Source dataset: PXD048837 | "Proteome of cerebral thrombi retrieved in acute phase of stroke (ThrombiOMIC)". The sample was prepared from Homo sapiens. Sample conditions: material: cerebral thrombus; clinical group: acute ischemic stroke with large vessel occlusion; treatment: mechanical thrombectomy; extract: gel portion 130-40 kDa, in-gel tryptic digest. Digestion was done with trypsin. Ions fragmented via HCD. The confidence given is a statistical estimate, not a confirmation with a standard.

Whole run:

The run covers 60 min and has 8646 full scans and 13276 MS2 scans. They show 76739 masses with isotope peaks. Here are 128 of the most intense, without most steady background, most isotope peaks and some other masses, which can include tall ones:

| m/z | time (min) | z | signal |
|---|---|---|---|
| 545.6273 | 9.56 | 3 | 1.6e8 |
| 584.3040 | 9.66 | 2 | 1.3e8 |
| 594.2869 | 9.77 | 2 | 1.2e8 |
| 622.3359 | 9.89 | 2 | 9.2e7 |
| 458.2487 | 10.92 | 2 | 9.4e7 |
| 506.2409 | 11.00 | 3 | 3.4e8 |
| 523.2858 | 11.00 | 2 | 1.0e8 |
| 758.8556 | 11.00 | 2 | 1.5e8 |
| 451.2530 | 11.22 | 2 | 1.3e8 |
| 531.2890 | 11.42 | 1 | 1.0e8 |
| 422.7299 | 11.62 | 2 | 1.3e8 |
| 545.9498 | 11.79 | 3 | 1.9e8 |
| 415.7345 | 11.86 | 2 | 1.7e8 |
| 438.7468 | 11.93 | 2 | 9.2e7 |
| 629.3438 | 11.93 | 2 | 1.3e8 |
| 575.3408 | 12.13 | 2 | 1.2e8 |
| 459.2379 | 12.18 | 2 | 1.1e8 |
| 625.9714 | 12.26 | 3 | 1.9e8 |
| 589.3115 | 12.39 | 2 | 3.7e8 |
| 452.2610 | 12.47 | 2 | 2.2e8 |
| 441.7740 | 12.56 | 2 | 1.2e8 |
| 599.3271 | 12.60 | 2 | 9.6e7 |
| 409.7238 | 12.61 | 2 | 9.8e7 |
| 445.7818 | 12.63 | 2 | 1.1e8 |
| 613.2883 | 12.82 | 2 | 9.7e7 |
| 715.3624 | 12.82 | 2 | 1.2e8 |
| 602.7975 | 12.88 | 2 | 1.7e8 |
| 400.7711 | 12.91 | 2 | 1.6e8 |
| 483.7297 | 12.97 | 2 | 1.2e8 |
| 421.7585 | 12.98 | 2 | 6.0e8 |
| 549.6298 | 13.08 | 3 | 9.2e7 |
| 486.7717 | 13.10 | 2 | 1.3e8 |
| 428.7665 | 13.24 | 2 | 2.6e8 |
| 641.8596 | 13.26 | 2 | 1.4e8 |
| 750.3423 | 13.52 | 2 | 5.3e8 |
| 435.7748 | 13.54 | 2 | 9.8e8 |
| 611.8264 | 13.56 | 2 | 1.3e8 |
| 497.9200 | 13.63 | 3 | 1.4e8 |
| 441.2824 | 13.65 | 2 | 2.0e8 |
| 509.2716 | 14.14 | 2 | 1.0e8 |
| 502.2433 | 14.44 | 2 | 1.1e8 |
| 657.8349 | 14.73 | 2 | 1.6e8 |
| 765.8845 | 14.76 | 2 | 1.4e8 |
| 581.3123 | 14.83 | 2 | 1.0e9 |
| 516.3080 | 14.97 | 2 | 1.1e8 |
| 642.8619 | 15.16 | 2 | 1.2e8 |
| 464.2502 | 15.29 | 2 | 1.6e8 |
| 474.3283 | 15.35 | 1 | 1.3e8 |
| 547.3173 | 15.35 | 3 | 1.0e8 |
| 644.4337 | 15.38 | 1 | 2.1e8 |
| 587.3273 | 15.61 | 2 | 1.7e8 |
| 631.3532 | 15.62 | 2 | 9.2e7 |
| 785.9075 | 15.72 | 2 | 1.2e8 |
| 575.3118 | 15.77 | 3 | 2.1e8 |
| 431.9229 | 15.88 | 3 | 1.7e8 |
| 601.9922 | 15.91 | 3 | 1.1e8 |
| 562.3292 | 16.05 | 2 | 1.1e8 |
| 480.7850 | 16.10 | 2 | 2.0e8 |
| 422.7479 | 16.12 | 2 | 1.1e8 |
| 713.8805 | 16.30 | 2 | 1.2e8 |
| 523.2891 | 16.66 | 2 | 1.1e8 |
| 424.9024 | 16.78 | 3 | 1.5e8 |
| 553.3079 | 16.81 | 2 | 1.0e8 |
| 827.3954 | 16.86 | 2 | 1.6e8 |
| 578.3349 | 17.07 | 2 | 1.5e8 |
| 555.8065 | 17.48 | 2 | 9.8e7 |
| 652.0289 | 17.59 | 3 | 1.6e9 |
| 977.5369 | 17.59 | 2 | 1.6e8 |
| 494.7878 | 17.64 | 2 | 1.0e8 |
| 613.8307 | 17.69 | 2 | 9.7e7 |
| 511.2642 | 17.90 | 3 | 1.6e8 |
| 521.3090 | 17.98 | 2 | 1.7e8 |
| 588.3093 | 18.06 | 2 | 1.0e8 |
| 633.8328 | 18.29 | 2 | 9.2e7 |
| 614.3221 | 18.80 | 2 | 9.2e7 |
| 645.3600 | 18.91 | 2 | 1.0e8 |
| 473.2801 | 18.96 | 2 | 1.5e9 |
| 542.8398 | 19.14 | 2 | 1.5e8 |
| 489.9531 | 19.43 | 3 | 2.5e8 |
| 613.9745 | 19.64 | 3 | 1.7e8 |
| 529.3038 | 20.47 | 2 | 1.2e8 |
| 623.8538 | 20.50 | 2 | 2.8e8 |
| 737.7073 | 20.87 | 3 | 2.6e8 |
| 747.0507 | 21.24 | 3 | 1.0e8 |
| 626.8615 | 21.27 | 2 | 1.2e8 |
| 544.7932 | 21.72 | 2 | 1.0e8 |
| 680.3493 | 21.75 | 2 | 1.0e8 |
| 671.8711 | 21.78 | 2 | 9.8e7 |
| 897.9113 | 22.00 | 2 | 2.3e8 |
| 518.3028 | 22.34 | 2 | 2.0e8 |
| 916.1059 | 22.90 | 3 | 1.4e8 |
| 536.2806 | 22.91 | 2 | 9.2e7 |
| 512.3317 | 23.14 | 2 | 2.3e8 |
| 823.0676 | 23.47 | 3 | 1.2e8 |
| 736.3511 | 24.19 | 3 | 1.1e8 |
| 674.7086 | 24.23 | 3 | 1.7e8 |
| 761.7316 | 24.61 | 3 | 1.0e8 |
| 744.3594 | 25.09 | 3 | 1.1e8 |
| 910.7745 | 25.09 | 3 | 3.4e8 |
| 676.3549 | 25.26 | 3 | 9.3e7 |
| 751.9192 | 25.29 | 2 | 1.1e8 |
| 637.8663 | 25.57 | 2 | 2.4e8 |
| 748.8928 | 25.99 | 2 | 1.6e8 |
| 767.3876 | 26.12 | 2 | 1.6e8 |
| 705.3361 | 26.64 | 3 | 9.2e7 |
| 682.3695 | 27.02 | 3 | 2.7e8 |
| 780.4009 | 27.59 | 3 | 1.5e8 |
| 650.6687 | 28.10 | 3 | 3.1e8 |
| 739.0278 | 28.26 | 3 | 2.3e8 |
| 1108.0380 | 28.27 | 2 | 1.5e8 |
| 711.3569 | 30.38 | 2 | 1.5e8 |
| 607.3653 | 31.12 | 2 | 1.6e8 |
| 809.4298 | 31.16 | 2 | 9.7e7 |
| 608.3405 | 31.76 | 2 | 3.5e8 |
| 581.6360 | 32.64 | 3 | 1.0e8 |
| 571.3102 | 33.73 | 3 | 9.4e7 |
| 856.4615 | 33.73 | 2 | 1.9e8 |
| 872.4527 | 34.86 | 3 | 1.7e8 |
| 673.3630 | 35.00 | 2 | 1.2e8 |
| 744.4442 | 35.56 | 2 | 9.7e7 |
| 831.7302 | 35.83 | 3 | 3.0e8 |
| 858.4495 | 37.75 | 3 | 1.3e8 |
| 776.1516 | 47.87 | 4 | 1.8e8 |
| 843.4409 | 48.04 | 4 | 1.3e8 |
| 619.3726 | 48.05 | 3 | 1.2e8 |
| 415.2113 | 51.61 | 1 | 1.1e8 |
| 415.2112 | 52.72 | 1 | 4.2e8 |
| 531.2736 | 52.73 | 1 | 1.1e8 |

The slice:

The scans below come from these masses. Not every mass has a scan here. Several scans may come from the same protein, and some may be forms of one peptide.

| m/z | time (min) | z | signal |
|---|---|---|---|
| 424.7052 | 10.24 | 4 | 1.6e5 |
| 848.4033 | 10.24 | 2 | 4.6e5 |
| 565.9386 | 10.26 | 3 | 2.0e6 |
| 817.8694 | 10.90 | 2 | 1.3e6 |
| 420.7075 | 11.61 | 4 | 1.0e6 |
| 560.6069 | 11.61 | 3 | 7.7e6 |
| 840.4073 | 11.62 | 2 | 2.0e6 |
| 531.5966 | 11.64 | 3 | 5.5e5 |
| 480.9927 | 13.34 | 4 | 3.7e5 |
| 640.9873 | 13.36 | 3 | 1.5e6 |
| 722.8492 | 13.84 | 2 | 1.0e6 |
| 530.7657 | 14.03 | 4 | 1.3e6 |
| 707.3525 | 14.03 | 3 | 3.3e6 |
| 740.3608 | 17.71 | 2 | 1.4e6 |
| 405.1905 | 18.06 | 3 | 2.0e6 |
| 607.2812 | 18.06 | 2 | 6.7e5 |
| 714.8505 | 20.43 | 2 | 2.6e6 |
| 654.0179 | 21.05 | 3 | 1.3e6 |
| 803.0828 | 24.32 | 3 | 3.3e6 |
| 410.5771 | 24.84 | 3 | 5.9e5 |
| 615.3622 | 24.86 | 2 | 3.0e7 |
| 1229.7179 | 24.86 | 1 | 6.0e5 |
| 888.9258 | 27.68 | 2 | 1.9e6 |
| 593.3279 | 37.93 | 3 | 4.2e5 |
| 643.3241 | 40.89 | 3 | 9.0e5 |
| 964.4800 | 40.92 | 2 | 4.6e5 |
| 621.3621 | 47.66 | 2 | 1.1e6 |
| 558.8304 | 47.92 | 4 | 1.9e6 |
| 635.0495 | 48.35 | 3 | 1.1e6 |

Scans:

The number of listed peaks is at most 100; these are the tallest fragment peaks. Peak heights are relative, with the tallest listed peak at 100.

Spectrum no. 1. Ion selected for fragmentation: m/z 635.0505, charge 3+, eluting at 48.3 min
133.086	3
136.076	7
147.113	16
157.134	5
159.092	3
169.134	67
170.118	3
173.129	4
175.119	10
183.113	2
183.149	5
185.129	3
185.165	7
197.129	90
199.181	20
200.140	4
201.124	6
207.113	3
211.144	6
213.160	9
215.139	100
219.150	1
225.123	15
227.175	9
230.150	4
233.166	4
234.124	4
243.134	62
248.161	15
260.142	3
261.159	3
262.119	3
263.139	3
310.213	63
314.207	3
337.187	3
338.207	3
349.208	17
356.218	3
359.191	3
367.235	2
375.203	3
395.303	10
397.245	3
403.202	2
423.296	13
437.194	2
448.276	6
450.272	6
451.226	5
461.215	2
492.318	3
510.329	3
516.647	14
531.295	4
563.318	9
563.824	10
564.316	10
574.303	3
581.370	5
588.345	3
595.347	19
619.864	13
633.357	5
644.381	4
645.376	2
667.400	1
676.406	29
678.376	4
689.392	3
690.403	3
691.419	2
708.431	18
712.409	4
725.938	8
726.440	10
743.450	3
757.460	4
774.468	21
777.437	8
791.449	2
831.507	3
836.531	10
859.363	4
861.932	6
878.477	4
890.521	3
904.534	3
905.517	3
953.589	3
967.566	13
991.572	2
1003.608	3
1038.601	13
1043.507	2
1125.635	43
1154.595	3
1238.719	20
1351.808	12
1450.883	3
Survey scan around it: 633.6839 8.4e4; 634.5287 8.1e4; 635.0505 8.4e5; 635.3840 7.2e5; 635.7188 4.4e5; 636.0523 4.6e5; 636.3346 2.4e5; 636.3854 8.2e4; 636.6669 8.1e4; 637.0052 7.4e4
Peptide matches:
  ELLPVLISAMKIFVTTK - near certain
From: Vinculin (VCL, P18206)
Peak assignments: 147.113: y1 +K, 248.161: y2 +T, 349.208: y3 +T, 448.276: y4 +V, 595.347: y5 +F, 708.431: y6 +I, 836.531: y7 +K, 967.566: y8 +M, 1038.601: y9 +A, 1125.635: y10 +S, 563.318: y10^2, 1238.719: y11 +I, 619.864: y11^2, 1351.808: y12 +L, 676.406: y12^2, 1450.883: y13 +V, 725.938: y13^2, 774.468: y14^2 +P, 516.647: y14^3, 243.134: b2 +EL, 356.218: b3 +L, 230.150: y2-18, 667.400: y12-18^2, 225.123: b2-18, 338.207: b3-18, 215.139: a2, 169.134: int. PV-28, 173.129: int. IS-28, 183.113: int. IS-18, 183.149: int. LP-28, 185.165: int. VL-28, 197.129: int. PV, 199.181: int. LL-28, 201.124: int. IS, 211.144: int. LP, 213.160: int. VL, 227.175: int. LL, 233.166: int. IF-28, 260.142: int. MK, 261.159: int. IF, 310.213: int. LPV, 314.207: int. LIS, 403.202: int. ISAM, 423.296: int. LLPV, 510.329: int. PVLIS, 581.370: int. PVLISA, 563.824: y10^2 M+1, 726.440: y13^2 M+1

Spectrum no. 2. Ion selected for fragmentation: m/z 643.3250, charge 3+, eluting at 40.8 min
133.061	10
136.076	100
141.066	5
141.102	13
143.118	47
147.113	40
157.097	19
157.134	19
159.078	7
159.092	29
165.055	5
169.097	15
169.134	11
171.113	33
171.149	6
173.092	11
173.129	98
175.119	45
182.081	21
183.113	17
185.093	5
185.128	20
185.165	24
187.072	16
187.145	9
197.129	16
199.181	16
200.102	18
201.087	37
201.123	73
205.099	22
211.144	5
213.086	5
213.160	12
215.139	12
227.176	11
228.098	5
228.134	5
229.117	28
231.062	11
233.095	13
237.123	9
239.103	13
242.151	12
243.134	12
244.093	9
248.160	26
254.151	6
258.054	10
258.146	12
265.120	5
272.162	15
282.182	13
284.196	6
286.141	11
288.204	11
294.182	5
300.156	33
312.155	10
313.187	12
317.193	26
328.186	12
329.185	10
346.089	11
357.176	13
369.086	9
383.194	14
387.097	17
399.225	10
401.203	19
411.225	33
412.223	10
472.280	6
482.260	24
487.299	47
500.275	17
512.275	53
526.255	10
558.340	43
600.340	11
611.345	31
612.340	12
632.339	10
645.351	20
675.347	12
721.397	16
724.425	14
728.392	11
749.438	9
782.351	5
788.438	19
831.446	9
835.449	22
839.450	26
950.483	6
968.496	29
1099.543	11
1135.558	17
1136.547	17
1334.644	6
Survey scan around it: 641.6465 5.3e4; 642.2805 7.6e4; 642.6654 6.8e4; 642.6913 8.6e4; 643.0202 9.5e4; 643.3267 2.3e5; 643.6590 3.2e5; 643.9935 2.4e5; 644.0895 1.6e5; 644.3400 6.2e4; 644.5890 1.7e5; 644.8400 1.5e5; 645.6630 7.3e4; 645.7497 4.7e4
Peptide matches:
  TVAEVVETMEDLVTYTK - near certain
From: Vinculin (VCL, P18206)
Peak assignments: 147.113: y1 +K, 248.160: y2 +T, 411.225: y3 +Y, 512.275: y4 +T, 611.345: y5 +V, 724.425: y6 +L, 839.450: y7 +D, 968.496: y8 +E, 1099.543: y9 +M, 201.123: b2 +TV, 272.162: b3 +A, 401.203: b4 +E, 500.275: b5 +V, 728.392: b7 +VE, 950.483: y8-18, 183.113: b2-18, 254.151: b3-18, 383.194: b4-18, 482.260: b5-18, 173.129: a2, 472.280: a5, 300.156: int. VAE, 328.186: int. EVV, 399.225: int. VAEV, 136.076: immonium Y

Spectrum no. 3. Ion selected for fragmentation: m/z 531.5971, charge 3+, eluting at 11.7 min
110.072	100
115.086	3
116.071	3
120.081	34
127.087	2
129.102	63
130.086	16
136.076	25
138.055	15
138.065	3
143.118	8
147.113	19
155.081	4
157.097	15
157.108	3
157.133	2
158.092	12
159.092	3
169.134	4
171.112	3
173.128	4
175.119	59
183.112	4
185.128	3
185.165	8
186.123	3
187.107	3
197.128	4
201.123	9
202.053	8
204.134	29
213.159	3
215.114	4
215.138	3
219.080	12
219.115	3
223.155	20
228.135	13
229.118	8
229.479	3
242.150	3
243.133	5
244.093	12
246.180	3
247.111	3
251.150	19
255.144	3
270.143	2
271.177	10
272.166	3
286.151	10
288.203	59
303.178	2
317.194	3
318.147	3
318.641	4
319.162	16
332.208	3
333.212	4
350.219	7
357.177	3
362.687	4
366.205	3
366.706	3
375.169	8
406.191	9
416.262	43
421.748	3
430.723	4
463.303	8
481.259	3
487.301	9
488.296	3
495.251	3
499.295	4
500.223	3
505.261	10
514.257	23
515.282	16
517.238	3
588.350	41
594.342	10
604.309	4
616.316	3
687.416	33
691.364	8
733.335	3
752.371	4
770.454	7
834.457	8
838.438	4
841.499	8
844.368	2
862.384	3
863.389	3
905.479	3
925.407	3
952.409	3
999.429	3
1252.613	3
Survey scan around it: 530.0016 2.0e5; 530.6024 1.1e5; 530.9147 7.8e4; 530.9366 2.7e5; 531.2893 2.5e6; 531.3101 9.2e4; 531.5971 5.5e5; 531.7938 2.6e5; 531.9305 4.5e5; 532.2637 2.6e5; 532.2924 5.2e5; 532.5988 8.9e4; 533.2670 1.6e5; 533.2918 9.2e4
Peptide matches:
  HLVIMHEEGEVDGK - near certain
From: Vinculin (VCL, P18206)
Peak assignments: 147.113: y1 +K, 204.134: y2 +G, 319.162: y3 +D, 733.335: y7, 862.384: y8 +E, 999.429: y9 +H, 500.223: y9^2, 251.150: b2 +HL, 350.219: b3 +V, 463.303: b4 +I, 594.342: b5 +M, 366.205: b6^2 +H, 430.723: b7^2 +E, 495.251: b8^2 +E, 129.102: y1-18, 130.086: y1-17, 186.123: y2-18, 187.107: y2-17, 844.368: y8-18, 332.208: b3-18, 223.155: a2, 481.259: int. VIMH, 110.072: immonium H, 863.389: y8 M+1

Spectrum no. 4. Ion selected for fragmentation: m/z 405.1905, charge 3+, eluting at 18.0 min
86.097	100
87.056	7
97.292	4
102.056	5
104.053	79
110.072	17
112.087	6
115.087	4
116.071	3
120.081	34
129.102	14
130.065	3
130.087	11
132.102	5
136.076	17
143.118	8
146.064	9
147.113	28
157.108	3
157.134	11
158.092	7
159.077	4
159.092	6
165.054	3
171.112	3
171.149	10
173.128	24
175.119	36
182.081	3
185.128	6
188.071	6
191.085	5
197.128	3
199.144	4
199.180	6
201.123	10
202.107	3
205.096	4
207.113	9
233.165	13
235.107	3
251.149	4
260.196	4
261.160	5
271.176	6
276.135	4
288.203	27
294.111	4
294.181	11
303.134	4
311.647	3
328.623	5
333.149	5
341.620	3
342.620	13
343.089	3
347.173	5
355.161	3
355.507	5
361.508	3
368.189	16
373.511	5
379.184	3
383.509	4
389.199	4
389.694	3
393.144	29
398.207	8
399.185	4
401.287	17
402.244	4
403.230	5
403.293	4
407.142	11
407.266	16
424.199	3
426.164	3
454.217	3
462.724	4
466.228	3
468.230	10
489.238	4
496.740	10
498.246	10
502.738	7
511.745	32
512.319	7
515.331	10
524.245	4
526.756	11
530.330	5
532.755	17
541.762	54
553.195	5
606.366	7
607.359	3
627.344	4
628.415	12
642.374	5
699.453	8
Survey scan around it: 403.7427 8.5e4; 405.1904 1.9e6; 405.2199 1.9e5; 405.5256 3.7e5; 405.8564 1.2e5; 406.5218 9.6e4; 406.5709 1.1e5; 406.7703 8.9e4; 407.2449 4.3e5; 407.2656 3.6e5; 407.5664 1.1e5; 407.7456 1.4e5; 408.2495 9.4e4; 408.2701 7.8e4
Peptide matches:
  MSAEINEIIR with a calcium ion in place of two protons (+37.947 Da); the site is not settled - very likely
From: Vinculin (VCL, P18206)
Peak assignments: 175.119: y1 +R, 288.203: y2 +I, 401.287: y3 +I, 398.207: y6^2 +INE(ca), 462.724: y7^2 +E, 498.246: y8^2 +A, 541.762: y9^2 +S, 361.508: y9^3, 157.108: y1-18, 158.092: y1-17, 271.176: y2-17, 333.149: y5-17^2, 389.199: y6-18^2, 389.694: y6-17^2, 454.217: y7-17^2, 489.238: y8-18^2, 532.755: y9-18^2, 191.085: a2, 399.185: p-18^3, 86.097: immonium L/I, 87.056: immonium N, 102.056: immonium E, 104.053: immonium M, 112.087: immonium R-17

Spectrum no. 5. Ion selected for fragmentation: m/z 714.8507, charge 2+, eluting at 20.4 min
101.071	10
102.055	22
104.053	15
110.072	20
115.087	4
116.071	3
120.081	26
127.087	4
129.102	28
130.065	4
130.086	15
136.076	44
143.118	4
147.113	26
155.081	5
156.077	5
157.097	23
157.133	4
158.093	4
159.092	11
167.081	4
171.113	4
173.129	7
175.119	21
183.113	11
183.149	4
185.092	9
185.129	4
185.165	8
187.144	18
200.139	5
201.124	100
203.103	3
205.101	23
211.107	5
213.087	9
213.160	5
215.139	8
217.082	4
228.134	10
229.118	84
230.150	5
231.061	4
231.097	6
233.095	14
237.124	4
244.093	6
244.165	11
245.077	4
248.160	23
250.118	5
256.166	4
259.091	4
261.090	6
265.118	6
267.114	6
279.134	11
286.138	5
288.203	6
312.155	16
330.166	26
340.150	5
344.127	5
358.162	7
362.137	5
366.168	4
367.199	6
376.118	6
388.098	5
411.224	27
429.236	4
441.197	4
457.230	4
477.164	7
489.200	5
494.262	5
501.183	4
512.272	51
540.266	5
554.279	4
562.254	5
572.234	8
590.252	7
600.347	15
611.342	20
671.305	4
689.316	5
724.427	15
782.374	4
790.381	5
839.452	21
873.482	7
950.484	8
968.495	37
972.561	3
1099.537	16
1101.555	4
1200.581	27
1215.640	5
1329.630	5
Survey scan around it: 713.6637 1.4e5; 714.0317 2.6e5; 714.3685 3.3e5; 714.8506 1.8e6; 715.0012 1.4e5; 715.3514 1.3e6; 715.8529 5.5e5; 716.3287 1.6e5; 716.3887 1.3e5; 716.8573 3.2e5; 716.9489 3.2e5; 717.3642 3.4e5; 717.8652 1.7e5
Against scan 2, the neutral mass is about 499.27 Da lighter. Shared peaks include scan 2's y2, y3, y4, y5, y6, y7, y8 and y9. Moved by the same mass: that scan's b7 to 229.118 (b2 here).
Peptide matches:
  VETMEDLVTYTK - near certain
From: Vinculin (VCL, P18206)
Peak assignments: 147.113: y1 +K, 248.160: y2 +T, 411.224: y3 +Y, 512.272: y4 +T, 611.342: y5 +V, 724.427: y6 +L, 839.452: y7 +D, 968.495: y8 +E, 1099.537: y9 +M, 1200.581: y10 +T, 1329.630: y11 +E, 229.118: b2 +VE, 330.166: b3 +T, 590.252: b5 +ME, 129.102: y1-18, 130.086: y1-17, 230.150: y2-18, 494.262: y4-18, 950.484: y8-18, 211.107: b2-18, 312.155: b3-18, 572.234: b5-18, 201.124: a2, 562.254: a5, 185.165: int. LV-28, 203.103: int. ET-28, 205.101: int. TM-28, 213.087: int. ET-18, 213.160: int. LV, 217.082: int. ED-28, 231.097: int. ET, 233.095: int. TM, 237.124: int. TY-28, 245.077: int. ED, 261.090: int. ME, 265.118: int. TY, 340.150: int. EDL-18, 344.127: int. ETM-18, 358.162: int. EDL, 362.137: int. ETM, 366.168: int. TYT, 376.118: int. MED, 429.236: int. DLVT, 457.230: int. EDLV, 477.164: int. TMED, 489.200: int. MEDL, 102.055: immonium E, 104.053: immonium M, 136.076: immonium Y

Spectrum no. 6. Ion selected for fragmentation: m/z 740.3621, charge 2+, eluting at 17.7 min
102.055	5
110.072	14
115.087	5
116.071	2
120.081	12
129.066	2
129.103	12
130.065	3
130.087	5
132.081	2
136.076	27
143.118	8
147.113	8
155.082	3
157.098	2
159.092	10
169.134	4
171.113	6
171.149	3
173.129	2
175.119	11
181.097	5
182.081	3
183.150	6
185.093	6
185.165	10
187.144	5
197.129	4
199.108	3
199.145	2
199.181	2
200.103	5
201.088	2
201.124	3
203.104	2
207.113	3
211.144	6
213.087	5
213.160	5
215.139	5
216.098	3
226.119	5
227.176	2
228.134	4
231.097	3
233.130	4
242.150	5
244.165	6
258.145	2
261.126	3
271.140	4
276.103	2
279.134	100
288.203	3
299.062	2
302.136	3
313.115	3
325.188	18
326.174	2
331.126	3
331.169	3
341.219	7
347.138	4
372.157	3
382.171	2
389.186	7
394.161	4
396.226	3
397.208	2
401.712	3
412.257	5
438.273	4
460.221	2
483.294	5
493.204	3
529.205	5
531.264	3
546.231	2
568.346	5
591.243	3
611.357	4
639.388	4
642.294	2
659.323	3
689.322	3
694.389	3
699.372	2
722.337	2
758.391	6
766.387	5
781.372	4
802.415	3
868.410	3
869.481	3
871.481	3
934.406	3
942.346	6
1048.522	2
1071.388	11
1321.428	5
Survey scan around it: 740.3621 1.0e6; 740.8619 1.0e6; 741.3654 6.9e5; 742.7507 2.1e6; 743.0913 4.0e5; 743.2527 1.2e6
Peptide matches:
  LVQAAQM(ox)LQSDPY - near certain
From: Vinculin (VCL, P18206)
Peak assignments: 182.081: y1 +Y, 279.134: y2 +P, 394.161: y3 +D, 722.337: y6 +LQS, 213.160: b2 +LV, 341.219: b3 +Q, 412.257: b4 +A, 483.294: b5 +A, 611.357: b6 +Q, 758.391: b7 +M(ox), 871.481: b8 +L, 261.126: y2-18, 591.243: y5-18, 694.389: b7-64, 185.165: a2, 271.140: int. QAA, 313.115: int. QSD-18, 331.126: int. QSD, 347.138: int. AQM(ox), 389.186: int. QM(ox)L, 460.221: int. AQM(ox)L, 136.076: immonium Y

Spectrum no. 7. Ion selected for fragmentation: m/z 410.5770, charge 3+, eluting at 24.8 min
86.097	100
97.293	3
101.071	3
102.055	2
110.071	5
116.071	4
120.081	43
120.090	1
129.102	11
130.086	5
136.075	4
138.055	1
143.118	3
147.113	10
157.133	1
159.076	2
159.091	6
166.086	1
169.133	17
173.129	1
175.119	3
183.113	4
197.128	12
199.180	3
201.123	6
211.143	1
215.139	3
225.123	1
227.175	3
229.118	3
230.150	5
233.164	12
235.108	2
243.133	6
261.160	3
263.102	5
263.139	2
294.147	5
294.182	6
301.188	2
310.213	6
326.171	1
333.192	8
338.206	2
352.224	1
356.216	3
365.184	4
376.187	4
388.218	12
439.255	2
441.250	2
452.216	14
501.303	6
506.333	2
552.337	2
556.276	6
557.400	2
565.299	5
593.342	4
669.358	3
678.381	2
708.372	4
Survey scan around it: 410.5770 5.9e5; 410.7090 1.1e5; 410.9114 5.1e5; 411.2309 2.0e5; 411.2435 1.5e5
Against scan 1, the neutral mass is about 673.42 Da lighter. Recurring here: that scan's b2, b3 and y1. Shifted by that mass: that scan's y8 to 294.147 (y2 here), y9 to 365.184 (y3 here), y10 to 452.216 (y4 here), y11 to 565.299 (y5 here), y12 to 678.381 (y6 here).
Peptide matches:
  ELLPVLISAM(ox)K - near certain
From: Vinculin (VCL, P18206)
Peak assignments: 147.113: y1 +K, 294.147: y2 +M(ox), 365.184: y3 +A, 452.216: y4 +S, 565.299: y5 +I, 678.381: y6 +L, 243.133: b2 +EL, 356.216: b3 +L, 552.337: b5 +PV, 129.102: y1-18, 130.086: y1-17, 230.150: y2-64, 301.188: y3-64, 388.218: y4-64, 501.303: y5-64, 225.123: b2-18, 338.206: b3-18, 102.055: a1, 215.139: a2, 159.076: int. SA, 169.133: int. PV-28, 173.129: int. IS-28, 183.113: int. IS-18, 197.128: int. PV, 199.180: int. LL-28, 201.123: int. IS, 211.143: int. LP, 227.175: int. LL, 310.213: int. LPV, 86.097: immonium L/I

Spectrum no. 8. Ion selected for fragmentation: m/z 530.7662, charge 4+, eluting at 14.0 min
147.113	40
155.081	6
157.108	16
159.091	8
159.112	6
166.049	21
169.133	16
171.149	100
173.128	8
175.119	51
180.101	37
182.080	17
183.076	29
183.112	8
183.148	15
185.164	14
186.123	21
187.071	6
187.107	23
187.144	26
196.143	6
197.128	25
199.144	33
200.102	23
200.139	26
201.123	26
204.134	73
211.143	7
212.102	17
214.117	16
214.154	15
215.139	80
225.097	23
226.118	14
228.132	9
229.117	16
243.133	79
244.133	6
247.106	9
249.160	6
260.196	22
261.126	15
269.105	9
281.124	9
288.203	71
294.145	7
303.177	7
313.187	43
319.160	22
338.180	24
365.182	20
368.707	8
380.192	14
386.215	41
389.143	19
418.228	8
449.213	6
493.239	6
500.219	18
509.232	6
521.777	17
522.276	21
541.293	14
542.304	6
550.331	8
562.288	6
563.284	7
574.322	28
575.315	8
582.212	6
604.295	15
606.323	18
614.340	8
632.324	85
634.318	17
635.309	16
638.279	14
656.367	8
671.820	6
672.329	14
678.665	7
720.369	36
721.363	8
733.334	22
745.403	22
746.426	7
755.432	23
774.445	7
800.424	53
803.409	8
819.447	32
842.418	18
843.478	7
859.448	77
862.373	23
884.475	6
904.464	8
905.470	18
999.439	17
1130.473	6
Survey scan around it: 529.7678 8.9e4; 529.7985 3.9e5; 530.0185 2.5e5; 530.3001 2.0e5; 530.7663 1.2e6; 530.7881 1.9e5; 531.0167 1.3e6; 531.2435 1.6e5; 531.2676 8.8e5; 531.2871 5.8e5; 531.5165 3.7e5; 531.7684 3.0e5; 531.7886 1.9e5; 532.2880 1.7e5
Compared with scan 3, this peptide measures about 527.27 Da heavier. The peaks in common include that scan's y1, y2, y3, y7, y8, y9 and y9^2.
Peptide matches:
  AQQISHLVIMHEEGEVDGK - near certain
From: Vinculin (VCL, P18206)
Peak assignments: 147.113: y1 +K, 204.134: y2 +G, 319.160: y3 +D, 418.228: y4 +V, 604.295: y6 +GE, 733.334: y7 +E, 862.373: y8 +E, 999.439: y9 +H, 500.219: y9^2, 1130.473: y10 +M, 671.820: y12^2 +VI, 200.102: b2 +AQ, 186.123: y2-18, 187.107: y2-17, 183.076: b2-17

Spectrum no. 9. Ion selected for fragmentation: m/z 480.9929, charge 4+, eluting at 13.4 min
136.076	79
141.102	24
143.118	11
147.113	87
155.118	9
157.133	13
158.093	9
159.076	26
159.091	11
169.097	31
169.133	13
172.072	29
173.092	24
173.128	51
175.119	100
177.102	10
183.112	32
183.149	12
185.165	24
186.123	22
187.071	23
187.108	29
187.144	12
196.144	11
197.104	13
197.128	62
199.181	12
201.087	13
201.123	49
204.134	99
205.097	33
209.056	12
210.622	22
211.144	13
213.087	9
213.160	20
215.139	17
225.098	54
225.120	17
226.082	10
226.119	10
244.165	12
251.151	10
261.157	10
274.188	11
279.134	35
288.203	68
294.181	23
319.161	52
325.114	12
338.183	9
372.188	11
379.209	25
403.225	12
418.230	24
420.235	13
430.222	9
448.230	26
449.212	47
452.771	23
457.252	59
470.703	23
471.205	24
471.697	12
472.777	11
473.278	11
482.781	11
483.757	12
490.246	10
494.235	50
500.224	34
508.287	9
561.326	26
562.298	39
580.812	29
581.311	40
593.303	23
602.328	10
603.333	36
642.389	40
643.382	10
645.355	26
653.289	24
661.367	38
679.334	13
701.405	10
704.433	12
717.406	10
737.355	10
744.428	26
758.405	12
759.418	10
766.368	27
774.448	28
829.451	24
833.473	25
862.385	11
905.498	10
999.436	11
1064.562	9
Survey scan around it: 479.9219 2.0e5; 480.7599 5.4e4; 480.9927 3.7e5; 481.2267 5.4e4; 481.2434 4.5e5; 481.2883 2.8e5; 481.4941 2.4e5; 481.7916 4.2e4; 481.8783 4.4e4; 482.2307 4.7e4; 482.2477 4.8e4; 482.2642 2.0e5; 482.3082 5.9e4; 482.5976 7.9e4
Relative to scan 8, the neutral mass is about 199.09 Da lighter. Recurring here: scan 8's y1, y2, y3, y4, y8, y9 and y9^2.
Peptide matches:
  QISHLVIMHEEGEVDGK - very likely
From: Vinculin (VCL, P18206)
Peak assignments: 147.113: y1 +K, 204.134: y2 +G, 319.161: y3 +D, 418.230: y4 +V, 862.385: y8, 999.436: y9 +H, 500.224: y9^2, 186.123: y2-18, 187.108: y2-17, 448.230: b4-18, 449.212: b4-17, 562.298: b5-17, 661.367: b6-17, 774.448: b7-17, 905.498: b8-17, 679.334: b12-17^2, 338.183: int. ISH

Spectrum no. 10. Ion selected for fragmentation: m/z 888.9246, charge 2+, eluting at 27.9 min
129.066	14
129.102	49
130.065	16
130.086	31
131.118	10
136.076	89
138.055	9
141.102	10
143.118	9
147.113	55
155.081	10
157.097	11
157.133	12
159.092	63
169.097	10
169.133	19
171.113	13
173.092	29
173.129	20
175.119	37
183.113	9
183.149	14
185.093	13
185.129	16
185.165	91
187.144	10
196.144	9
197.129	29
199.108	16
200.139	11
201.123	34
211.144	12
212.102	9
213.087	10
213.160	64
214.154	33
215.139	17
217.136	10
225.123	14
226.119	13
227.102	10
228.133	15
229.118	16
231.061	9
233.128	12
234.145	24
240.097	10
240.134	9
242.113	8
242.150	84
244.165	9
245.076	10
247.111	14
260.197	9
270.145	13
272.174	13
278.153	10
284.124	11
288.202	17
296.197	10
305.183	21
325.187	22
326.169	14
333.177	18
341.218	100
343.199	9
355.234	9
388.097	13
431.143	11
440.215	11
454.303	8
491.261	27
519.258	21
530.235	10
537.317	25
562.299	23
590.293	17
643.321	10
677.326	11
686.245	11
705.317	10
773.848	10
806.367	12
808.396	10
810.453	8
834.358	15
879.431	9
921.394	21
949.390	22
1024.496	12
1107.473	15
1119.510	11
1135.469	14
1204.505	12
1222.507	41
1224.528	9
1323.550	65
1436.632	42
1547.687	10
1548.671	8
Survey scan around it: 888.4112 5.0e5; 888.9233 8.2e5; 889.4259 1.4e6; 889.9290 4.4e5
Peptide matches:
  VLQLTS(fo)WDEDAWASK - likely
From: Vinculin (VCL, P18206), if the peptide is right
Peak assignments: 147.113: y1 +K, 234.145: y2 +S, 305.183: y3 +A, 491.261: y4 +W, 562.299: y5 +A, 677.326: y6 +D, 806.367: y7 +E, 921.394: y8 +D, 1107.473: y9 +W, 1222.507: y10 +S(fo), 1323.550: y11 +T, 1436.632: y12 +L, 213.160: b2 +VL, 341.218: b3 +Q, 454.303: b4 +L, 129.102: y1-18, 130.086: y1-17, 773.848: y13-18^2, 185.165: a2, 325.187: int. QLT-18, 343.199: int. QLT, 355.234: int. LQL, 431.143: int. DEDA, 159.092: immonium W

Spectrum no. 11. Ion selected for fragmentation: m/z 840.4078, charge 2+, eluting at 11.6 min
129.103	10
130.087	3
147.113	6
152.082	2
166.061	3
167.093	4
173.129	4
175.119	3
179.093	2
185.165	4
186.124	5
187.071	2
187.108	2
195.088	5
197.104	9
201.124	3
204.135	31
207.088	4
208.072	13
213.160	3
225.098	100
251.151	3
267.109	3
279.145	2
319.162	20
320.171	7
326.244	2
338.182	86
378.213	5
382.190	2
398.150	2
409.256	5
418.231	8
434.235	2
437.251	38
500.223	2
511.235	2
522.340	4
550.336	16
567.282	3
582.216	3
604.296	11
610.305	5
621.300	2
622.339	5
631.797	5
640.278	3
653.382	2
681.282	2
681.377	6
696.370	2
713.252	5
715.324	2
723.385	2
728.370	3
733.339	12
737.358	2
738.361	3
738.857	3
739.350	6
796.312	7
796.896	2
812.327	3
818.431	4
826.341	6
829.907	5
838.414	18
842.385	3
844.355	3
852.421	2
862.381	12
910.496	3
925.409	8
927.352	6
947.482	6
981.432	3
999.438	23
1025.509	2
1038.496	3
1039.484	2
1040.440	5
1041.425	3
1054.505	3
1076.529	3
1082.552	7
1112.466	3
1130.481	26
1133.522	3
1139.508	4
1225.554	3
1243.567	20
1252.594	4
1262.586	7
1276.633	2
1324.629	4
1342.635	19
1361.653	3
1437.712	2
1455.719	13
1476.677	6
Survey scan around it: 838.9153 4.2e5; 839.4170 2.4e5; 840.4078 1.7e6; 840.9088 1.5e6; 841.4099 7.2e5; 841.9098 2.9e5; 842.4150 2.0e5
Against scan 3, the neutral mass is about 87.03 Da heavier. The two peak together, so the shorter may have broken off the longer in the ion source. The peaks in common include scan 3's y1, y2, y3, y7, y8, y9 and y9^2. Moved by the same mass: that scan's b2 to 338.182 (b3 here), b3 to 437.251 (b4 here), b4 to 550.336 (b5 here), b5 to 681.377 (b6 here).
Peptide matches:
  SHLVIMHEEGEVDGK - near certain
From: Vinculin (VCL, P18206)
Peak assignments: 147.113: y1 +K, 204.135: y2 +G, 319.162: y3 +D, 418.231: y4 +V, 604.296: y6 +GE, 733.339: y7 +E, 862.381: y8 +E, 999.438: y9 +H, 500.223: y9^2, 1130.481: y10 +M, 1243.567: y11 +I, 1342.635: y12 +V, 1455.719: y13 +L, 728.370: y13^2, 796.896: y14^2 +H, 225.098: b2 +SH, 338.182: b3 +L, 437.251: b4 +V, 550.336: b5 +I, 681.377: b6 +M, 818.431: b7 +H, 947.482: b8 +E, 1076.529: b9 +E, 1262.586: b11 +GE, 631.797: b11^2, 1361.653: b12 +V, 1476.677: b13 +D, 129.103: y1-18, 130.087: y1-17, 186.124: y2-18, 187.108: y2-17, 715.324: y7-18, 981.432: y9-18, 1112.466: y10-18, 1225.554: y11-18, 1324.629: y12-18, 1437.712: y13-18, 207.088: b2-18, 320.171: b3-18, 197.104: a2, 409.256: a4, 522.340: a5, 653.382: a6, 185.165: int. LV-28, 187.071: int. EG, 213.160: int. LV, 251.151: int. HL, 267.109: int. HE, 326.244: int. LVI, 382.190: int. IMH, 398.150: int. MHE, 511.235: int. IMHE

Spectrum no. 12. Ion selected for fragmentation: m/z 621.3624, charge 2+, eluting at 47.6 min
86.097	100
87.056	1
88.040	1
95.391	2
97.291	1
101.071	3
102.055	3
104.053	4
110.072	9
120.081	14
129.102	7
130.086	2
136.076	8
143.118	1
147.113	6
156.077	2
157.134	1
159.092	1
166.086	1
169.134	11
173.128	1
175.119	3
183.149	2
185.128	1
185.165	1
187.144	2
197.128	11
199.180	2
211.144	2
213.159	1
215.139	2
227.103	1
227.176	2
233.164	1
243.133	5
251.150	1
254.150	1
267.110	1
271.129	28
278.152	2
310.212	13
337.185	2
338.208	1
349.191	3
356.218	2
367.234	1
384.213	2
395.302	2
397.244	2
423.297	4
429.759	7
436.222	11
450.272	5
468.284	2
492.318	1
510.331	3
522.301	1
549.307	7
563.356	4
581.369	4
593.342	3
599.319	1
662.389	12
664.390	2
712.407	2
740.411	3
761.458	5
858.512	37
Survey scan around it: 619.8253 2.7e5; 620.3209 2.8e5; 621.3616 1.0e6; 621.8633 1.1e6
Peptide matches:
  (fo)-ELLPVLISAMK - very likely
From: Vinculin (VCL, P18206)
Peak assignments: 147.113: y1 +K, 278.152: y2 +M, 349.191: y3 +A, 436.222: y4 +S, 549.307: y5 +I, 662.389: y6 +L, 761.458: y7 +V, 858.512: y8 +P, 429.759: y8^2, 271.129: b2 +(fo)-EL, 384.213: b3 +L, 129.102: y1-18, 130.086: y1-17, 243.133: a2, 356.218: a3, 169.134: int. PV-28, 183.149: int. LP-28, 185.165: int. VL-28, 197.128: int. PV, 199.180: int. LL-28, 211.144: int. LP, 213.159: int. VL, 227.176: int. LL, 310.212: int. LPV, 423.297: int. LLPV, 510.331: int. PVLIS, 581.369: int. PVLISA, 86.097: immonium L/I, 102.055: immonium E, 104.053: immonium M

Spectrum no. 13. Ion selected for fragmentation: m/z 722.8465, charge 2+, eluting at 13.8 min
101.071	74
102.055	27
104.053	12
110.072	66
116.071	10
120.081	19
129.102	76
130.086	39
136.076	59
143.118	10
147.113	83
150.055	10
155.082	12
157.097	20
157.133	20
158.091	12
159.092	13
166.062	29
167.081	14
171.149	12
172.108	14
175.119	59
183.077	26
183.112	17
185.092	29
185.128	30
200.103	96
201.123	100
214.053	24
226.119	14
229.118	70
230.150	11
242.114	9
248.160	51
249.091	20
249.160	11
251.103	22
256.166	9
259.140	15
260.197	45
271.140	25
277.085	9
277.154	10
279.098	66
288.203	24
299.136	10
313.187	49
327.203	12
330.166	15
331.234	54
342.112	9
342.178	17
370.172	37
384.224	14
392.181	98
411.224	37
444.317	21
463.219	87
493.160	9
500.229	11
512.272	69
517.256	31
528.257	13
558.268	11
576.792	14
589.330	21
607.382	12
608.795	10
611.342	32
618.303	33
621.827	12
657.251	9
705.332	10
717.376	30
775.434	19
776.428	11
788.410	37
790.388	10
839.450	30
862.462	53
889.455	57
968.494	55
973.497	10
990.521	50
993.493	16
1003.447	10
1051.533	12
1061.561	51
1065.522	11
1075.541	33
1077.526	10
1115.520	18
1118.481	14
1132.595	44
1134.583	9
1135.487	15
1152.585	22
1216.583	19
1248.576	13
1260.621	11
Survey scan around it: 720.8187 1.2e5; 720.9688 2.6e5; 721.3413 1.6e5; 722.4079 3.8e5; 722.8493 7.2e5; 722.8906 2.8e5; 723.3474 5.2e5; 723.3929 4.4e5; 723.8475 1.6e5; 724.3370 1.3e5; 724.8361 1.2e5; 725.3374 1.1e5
Relative to scan 5, the neutral mass is about 15.99 Da heavier. Recurring here: scan 5's b3, y1, y2, y3, y4, y5, y7 and y8. Shifted by that mass: scan 5's y9 to 1115.520, y10 to 1216.583.
Peptide matches:
  VETM(ox)EDLVTYTK - near certain
From: Vinculin (VCL, P18206)
Peak assignments: 147.113: y1 +K, 248.160: y2 +T, 411.224: y3 +Y, 512.272: y4 +T, 611.342: y5 +V, 839.450: y7 +DL, 968.494: y8 +E, 1115.520: y9 +M(ox), 558.268: y9^2, 1216.583: y10 +T, 608.795: y10^2, 229.118: b2 +VE, 330.166: b3 +T, 129.102: y1-18, 130.086: y1-17, 230.150: y2-18, 1051.533: y9-64, 1152.585: y10-64, 576.792: y10-64^2, 201.123: a2, 493.160: int. TM(ox)ED, 102.055: immonium E, 104.053: immonium M, 136.076: immonium Y

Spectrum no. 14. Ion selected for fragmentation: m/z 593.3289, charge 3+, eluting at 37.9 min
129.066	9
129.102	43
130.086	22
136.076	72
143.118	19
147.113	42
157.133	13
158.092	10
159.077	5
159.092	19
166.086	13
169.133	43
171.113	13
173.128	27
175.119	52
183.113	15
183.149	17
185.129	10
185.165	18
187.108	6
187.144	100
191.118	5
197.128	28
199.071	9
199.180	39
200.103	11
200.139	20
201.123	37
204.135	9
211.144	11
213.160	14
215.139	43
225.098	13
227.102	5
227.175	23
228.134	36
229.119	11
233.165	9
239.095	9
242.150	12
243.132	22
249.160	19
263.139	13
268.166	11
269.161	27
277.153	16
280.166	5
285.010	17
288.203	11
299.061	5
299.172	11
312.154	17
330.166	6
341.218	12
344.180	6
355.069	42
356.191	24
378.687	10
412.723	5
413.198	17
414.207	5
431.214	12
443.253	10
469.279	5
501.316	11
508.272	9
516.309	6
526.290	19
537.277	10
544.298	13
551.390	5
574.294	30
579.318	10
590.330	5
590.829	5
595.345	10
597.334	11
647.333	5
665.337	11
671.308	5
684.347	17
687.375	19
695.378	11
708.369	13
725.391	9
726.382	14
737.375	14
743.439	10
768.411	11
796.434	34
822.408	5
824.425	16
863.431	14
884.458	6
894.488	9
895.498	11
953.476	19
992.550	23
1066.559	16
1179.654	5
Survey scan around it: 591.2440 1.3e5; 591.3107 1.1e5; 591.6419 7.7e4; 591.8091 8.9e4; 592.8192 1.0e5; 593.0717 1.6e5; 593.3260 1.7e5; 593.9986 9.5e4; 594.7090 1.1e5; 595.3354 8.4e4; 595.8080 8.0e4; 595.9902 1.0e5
Peptide matches:
  TIESILEPVAQQISHL - near certain
From: Vinculin (VCL, P18206)
Peak assignments: 269.161: y2 +HL, 356.191: y3 +S, 469.279: y4 +I, 597.334: y5 +Q, 299.172: y5^2, 725.391: y6 +Q, 796.434: y7 +A, 895.498: y8 +V, 992.550: y9 +P, 215.139: b2 +TI, 344.180: b3 +E, 431.214: b4 +S, 544.298: b5 +I, 579.318: y5-18, 708.369: y6-17, 197.128: b2-18, 413.198: b4-18, 526.290: b5-18, 768.411: b7-18, 187.144: a2, 268.166: int. PVA, 312.154: int. IES-18, 330.166: int. IES, 443.253: int. IESI

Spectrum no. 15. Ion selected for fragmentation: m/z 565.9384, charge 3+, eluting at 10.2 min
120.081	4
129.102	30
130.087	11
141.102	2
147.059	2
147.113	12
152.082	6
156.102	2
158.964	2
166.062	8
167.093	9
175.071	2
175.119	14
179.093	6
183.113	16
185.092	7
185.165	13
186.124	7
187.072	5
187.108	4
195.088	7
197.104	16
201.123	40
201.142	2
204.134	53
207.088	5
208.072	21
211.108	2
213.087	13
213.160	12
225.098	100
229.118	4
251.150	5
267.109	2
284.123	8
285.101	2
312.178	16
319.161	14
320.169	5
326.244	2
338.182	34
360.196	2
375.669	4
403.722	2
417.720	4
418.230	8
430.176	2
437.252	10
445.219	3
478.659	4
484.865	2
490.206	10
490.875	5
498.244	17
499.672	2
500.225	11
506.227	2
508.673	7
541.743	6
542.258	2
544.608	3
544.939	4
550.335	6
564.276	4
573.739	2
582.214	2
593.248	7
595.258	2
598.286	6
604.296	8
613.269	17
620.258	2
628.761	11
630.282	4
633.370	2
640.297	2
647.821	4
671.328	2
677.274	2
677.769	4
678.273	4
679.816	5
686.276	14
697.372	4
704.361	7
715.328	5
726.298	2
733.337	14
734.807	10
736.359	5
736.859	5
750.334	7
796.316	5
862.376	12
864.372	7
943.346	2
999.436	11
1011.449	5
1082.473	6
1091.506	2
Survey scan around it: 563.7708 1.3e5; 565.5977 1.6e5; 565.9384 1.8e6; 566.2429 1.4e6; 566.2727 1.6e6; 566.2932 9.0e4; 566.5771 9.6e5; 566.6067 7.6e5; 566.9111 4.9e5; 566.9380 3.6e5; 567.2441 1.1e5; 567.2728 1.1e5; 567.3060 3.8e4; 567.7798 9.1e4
Relative to scan 11, this peptide measures about 15.99 Da heavier. Recurring here: scan 11's y2, y3, y4, y6, y7, y8, y9 and y9^2. Shifted by that mass, divided by the ion's charge: that scan's b6 to 697.372, y13^2 to 736.359.
Peptide matches:
  SHLVIM(ox)HEEGEVDGK - near certain
From: Vinculin (VCL, P18206)
Peak assignments: 147.113: y1 +K, 204.134: y2 +G, 319.161: y3 +D, 418.230: y4 +V, 604.296: y6 +GE, 733.337: y7 +E, 862.376: y8 +E, 999.436: y9 +H, 500.225: y9^2, 573.739: y10^2 +M(ox), 630.282: y11^2 +I, 679.816: y12^2 +V, 736.359: y13^2 +L, 225.098: b2 +SH, 338.182: b3 +L, 437.252: b4 +V, 550.335: b5 +I, 697.372: b6 +M(ox), 417.720: b7^2 +H, 129.102: y1-18, 130.087: y1-17, 186.124: y2-18, 187.108: y2-17, 715.328: y7-18, 1082.473: y10-64, 541.743: y10-64^2, 598.286: y11-64^2, 647.821: y12-64^2, 704.361: y13-64^2, 207.088: b2-18, 320.169: b3-18, 633.370: b6-64, 197.104: a2, 544.608: p-64^3, 185.165: int. LV-28, 187.072: int. EG, 201.123: int. EV-28, 211.108: int. EV-18, 213.160: int. LV, 229.118: int. EV, 251.150: int. HL, 267.109: int. HE, 285.101: int. M(ox)H, 326.244: int. LVI, 360.196: int. VIM(ox), 544.939: p-64^3 M+1, 736.859: y13^2 M+1

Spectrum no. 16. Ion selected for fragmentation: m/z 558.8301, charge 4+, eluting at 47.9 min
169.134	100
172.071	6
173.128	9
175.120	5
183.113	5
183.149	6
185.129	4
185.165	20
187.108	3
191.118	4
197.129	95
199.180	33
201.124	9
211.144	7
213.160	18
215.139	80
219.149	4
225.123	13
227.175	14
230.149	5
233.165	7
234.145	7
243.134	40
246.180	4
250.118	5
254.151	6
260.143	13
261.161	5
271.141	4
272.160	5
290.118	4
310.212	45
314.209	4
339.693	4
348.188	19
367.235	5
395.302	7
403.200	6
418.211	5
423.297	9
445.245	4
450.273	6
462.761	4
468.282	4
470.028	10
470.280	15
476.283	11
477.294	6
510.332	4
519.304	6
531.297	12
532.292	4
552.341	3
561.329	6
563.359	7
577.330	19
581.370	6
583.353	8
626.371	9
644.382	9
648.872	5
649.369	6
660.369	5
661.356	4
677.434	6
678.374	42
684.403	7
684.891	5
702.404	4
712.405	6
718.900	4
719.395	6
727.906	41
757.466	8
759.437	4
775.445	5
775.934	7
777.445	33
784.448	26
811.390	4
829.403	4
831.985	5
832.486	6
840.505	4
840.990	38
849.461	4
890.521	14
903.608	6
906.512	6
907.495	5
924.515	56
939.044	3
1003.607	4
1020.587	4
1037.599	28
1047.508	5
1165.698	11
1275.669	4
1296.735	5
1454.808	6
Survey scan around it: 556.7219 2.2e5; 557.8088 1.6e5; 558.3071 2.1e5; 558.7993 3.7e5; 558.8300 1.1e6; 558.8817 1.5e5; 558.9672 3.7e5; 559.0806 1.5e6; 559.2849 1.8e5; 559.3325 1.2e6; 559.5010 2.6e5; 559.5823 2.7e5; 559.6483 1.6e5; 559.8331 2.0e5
Compared with scan 1, this peptide measures about 329.16 Da heavier. Shared peaks include that scan's b2. Shifted by that mass: that scan's y1 to 476.283 (y4 here), y2 to 577.330 (y5 here), y3 to 678.374 (y6 here), y4 to 777.445 (y7 here), y5 to 924.515 (y8 here).
Peptide matches:
  ELLPVLISAMKIFVTTKNSK - near certain
From: Vinculin (VCL, P18206)
Peak assignments: 234.145: y2 +SK, 348.188: y3 +N, 476.283: y4 +K, 577.330: y5 +T, 678.374: y6 +T, 339.693: y6^2, 777.445: y7 +V, 924.515: y8 +F, 462.761: y8^2, 1037.599: y9 +I, 519.304: y9^2, 1165.698: y10 +K, 583.353: y10^2, 1296.735: y11 +M, 648.872: y11^2, 1454.808: y13 +SA, 727.906: y13^2, 784.448: y14^2 +I, 840.990: y15^2 +L, 890.521: y16^2 +V, 939.044: y17^2 +P, 626.371: y17^3, 470.028: y17^4, 243.134: b2 +EL, 552.341: b5 +LPV, 660.369: y6-18, 661.356: y6-17, 759.437: y7-18, 906.512: y8-18, 907.495: y8-17, 718.900: y13-18^2, 719.395: y13-17^2, 775.445: y14-18^2, 775.934: y14-17^2, 831.985: y15-18^2, 225.123: b2-18, 215.139: a2, 169.134: int. PV-28, 173.128: int. IS-28, 183.113: int. IS-18, 183.149: int. LP-28, 185.165: int. VL-28, 197.129: int. PV, 199.180: int. LL-28, 201.124: int. IS, 211.144: int. LP, 213.160: int. VL, 227.175: int. LL, 230.149: int. TK, 233.165: int. IF-28, 254.151: int. ISA-18, 260.143: int. MK, 261.161: int. IF, 272.160: int. ISA, 290.118: int. SAM, 310.212: int. LPV, 314.209: int. LIS, 403.200: int. ISAM, 418.211: int. SAMK, 423.297: int. LLPV, 510.332: int. PVLIS, 581.370: int. PVLISA, 470.280: y17^4 M+1, 649.369: y11^2 M+1, 832.486: y15-18^2 M+1

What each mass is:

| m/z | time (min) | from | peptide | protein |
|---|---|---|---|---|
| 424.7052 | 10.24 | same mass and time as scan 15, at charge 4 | SHLVIM(ox)HEEGEVDGK | VCL |
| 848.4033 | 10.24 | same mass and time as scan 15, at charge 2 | SHLVIM(ox)HEEGEVDGK | VCL |
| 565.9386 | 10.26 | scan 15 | SHLVIM(ox)HEEGEVDGK | VCL |
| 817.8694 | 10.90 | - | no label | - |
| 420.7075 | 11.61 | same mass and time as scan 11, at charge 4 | SHLVIMHEEGEVDGK | VCL |
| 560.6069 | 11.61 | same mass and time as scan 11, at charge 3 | SHLVIMHEEGEVDGK | VCL |
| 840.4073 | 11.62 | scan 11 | SHLVIMHEEGEVDGK | VCL |
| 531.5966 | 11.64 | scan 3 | HLVIMHEEGEVDGK | VCL |
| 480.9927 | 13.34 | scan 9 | QISHLVIMHEEGEVDGK | VCL |
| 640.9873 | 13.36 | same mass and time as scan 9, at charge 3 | QISHLVIMHEEGEVDGK | VCL |
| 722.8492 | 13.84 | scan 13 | VETM(ox)EDLVTYTK | VCL |
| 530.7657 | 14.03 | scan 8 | AQQISHLVIMHEEGEVDGK | VCL |
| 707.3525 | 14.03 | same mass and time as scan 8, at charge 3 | AQQISHLVIMHEEGEVDGK | VCL |
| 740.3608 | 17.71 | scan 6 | LVQAAQM(ox)LQSDPY | VCL |
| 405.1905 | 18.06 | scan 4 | MSAEINEIIR, carrying a calcium ion in place of two protons (+37.947 Da) at an undetermined site | VCL |
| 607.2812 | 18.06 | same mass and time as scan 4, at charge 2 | MSAEINEIIR + a calcium ion in place of two protons (+37.947 Da) (site open) | VCL |
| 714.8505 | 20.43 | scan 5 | VETMEDLVTYTK | VCL |
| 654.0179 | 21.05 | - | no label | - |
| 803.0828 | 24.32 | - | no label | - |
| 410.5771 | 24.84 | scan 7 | ELLPVLISAM(ox)K | VCL |
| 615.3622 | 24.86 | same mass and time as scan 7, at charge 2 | ELLPVLISAM(ox)K | VCL |
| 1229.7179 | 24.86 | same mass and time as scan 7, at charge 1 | ELLPVLISAM(ox)K | VCL |
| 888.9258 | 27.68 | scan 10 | VLQLTS(fo)WDEDAWASK (uncertain) | VCL, if the peptide is right |
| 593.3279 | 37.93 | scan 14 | TIESILEPVAQQISHL | VCL |
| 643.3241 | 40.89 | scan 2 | TVAEVVETMEDLVTYTK | VCL |
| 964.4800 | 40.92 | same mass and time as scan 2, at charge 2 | TVAEVVETMEDLVTYTK | VCL |
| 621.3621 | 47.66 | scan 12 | (fo)-ELLPVLISAMK | VCL |
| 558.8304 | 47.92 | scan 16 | ELLPVLISAMKIFVTTKNSK | VCL |
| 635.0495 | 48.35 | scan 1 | ELLPVLISAMKIFVTTK | VCL |

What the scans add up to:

- Scans 1, 2, 3, 4, 5, 6, 7, 8, 9, 11, 12, 13, 14, 15 and 16: 12 peptides of Vinculin (VCL, P18206). These scans cover residues 8-35, 88-100, 146-162, 200-219 and 237-246 of its 1134 residues. Scan 10 may belong here too.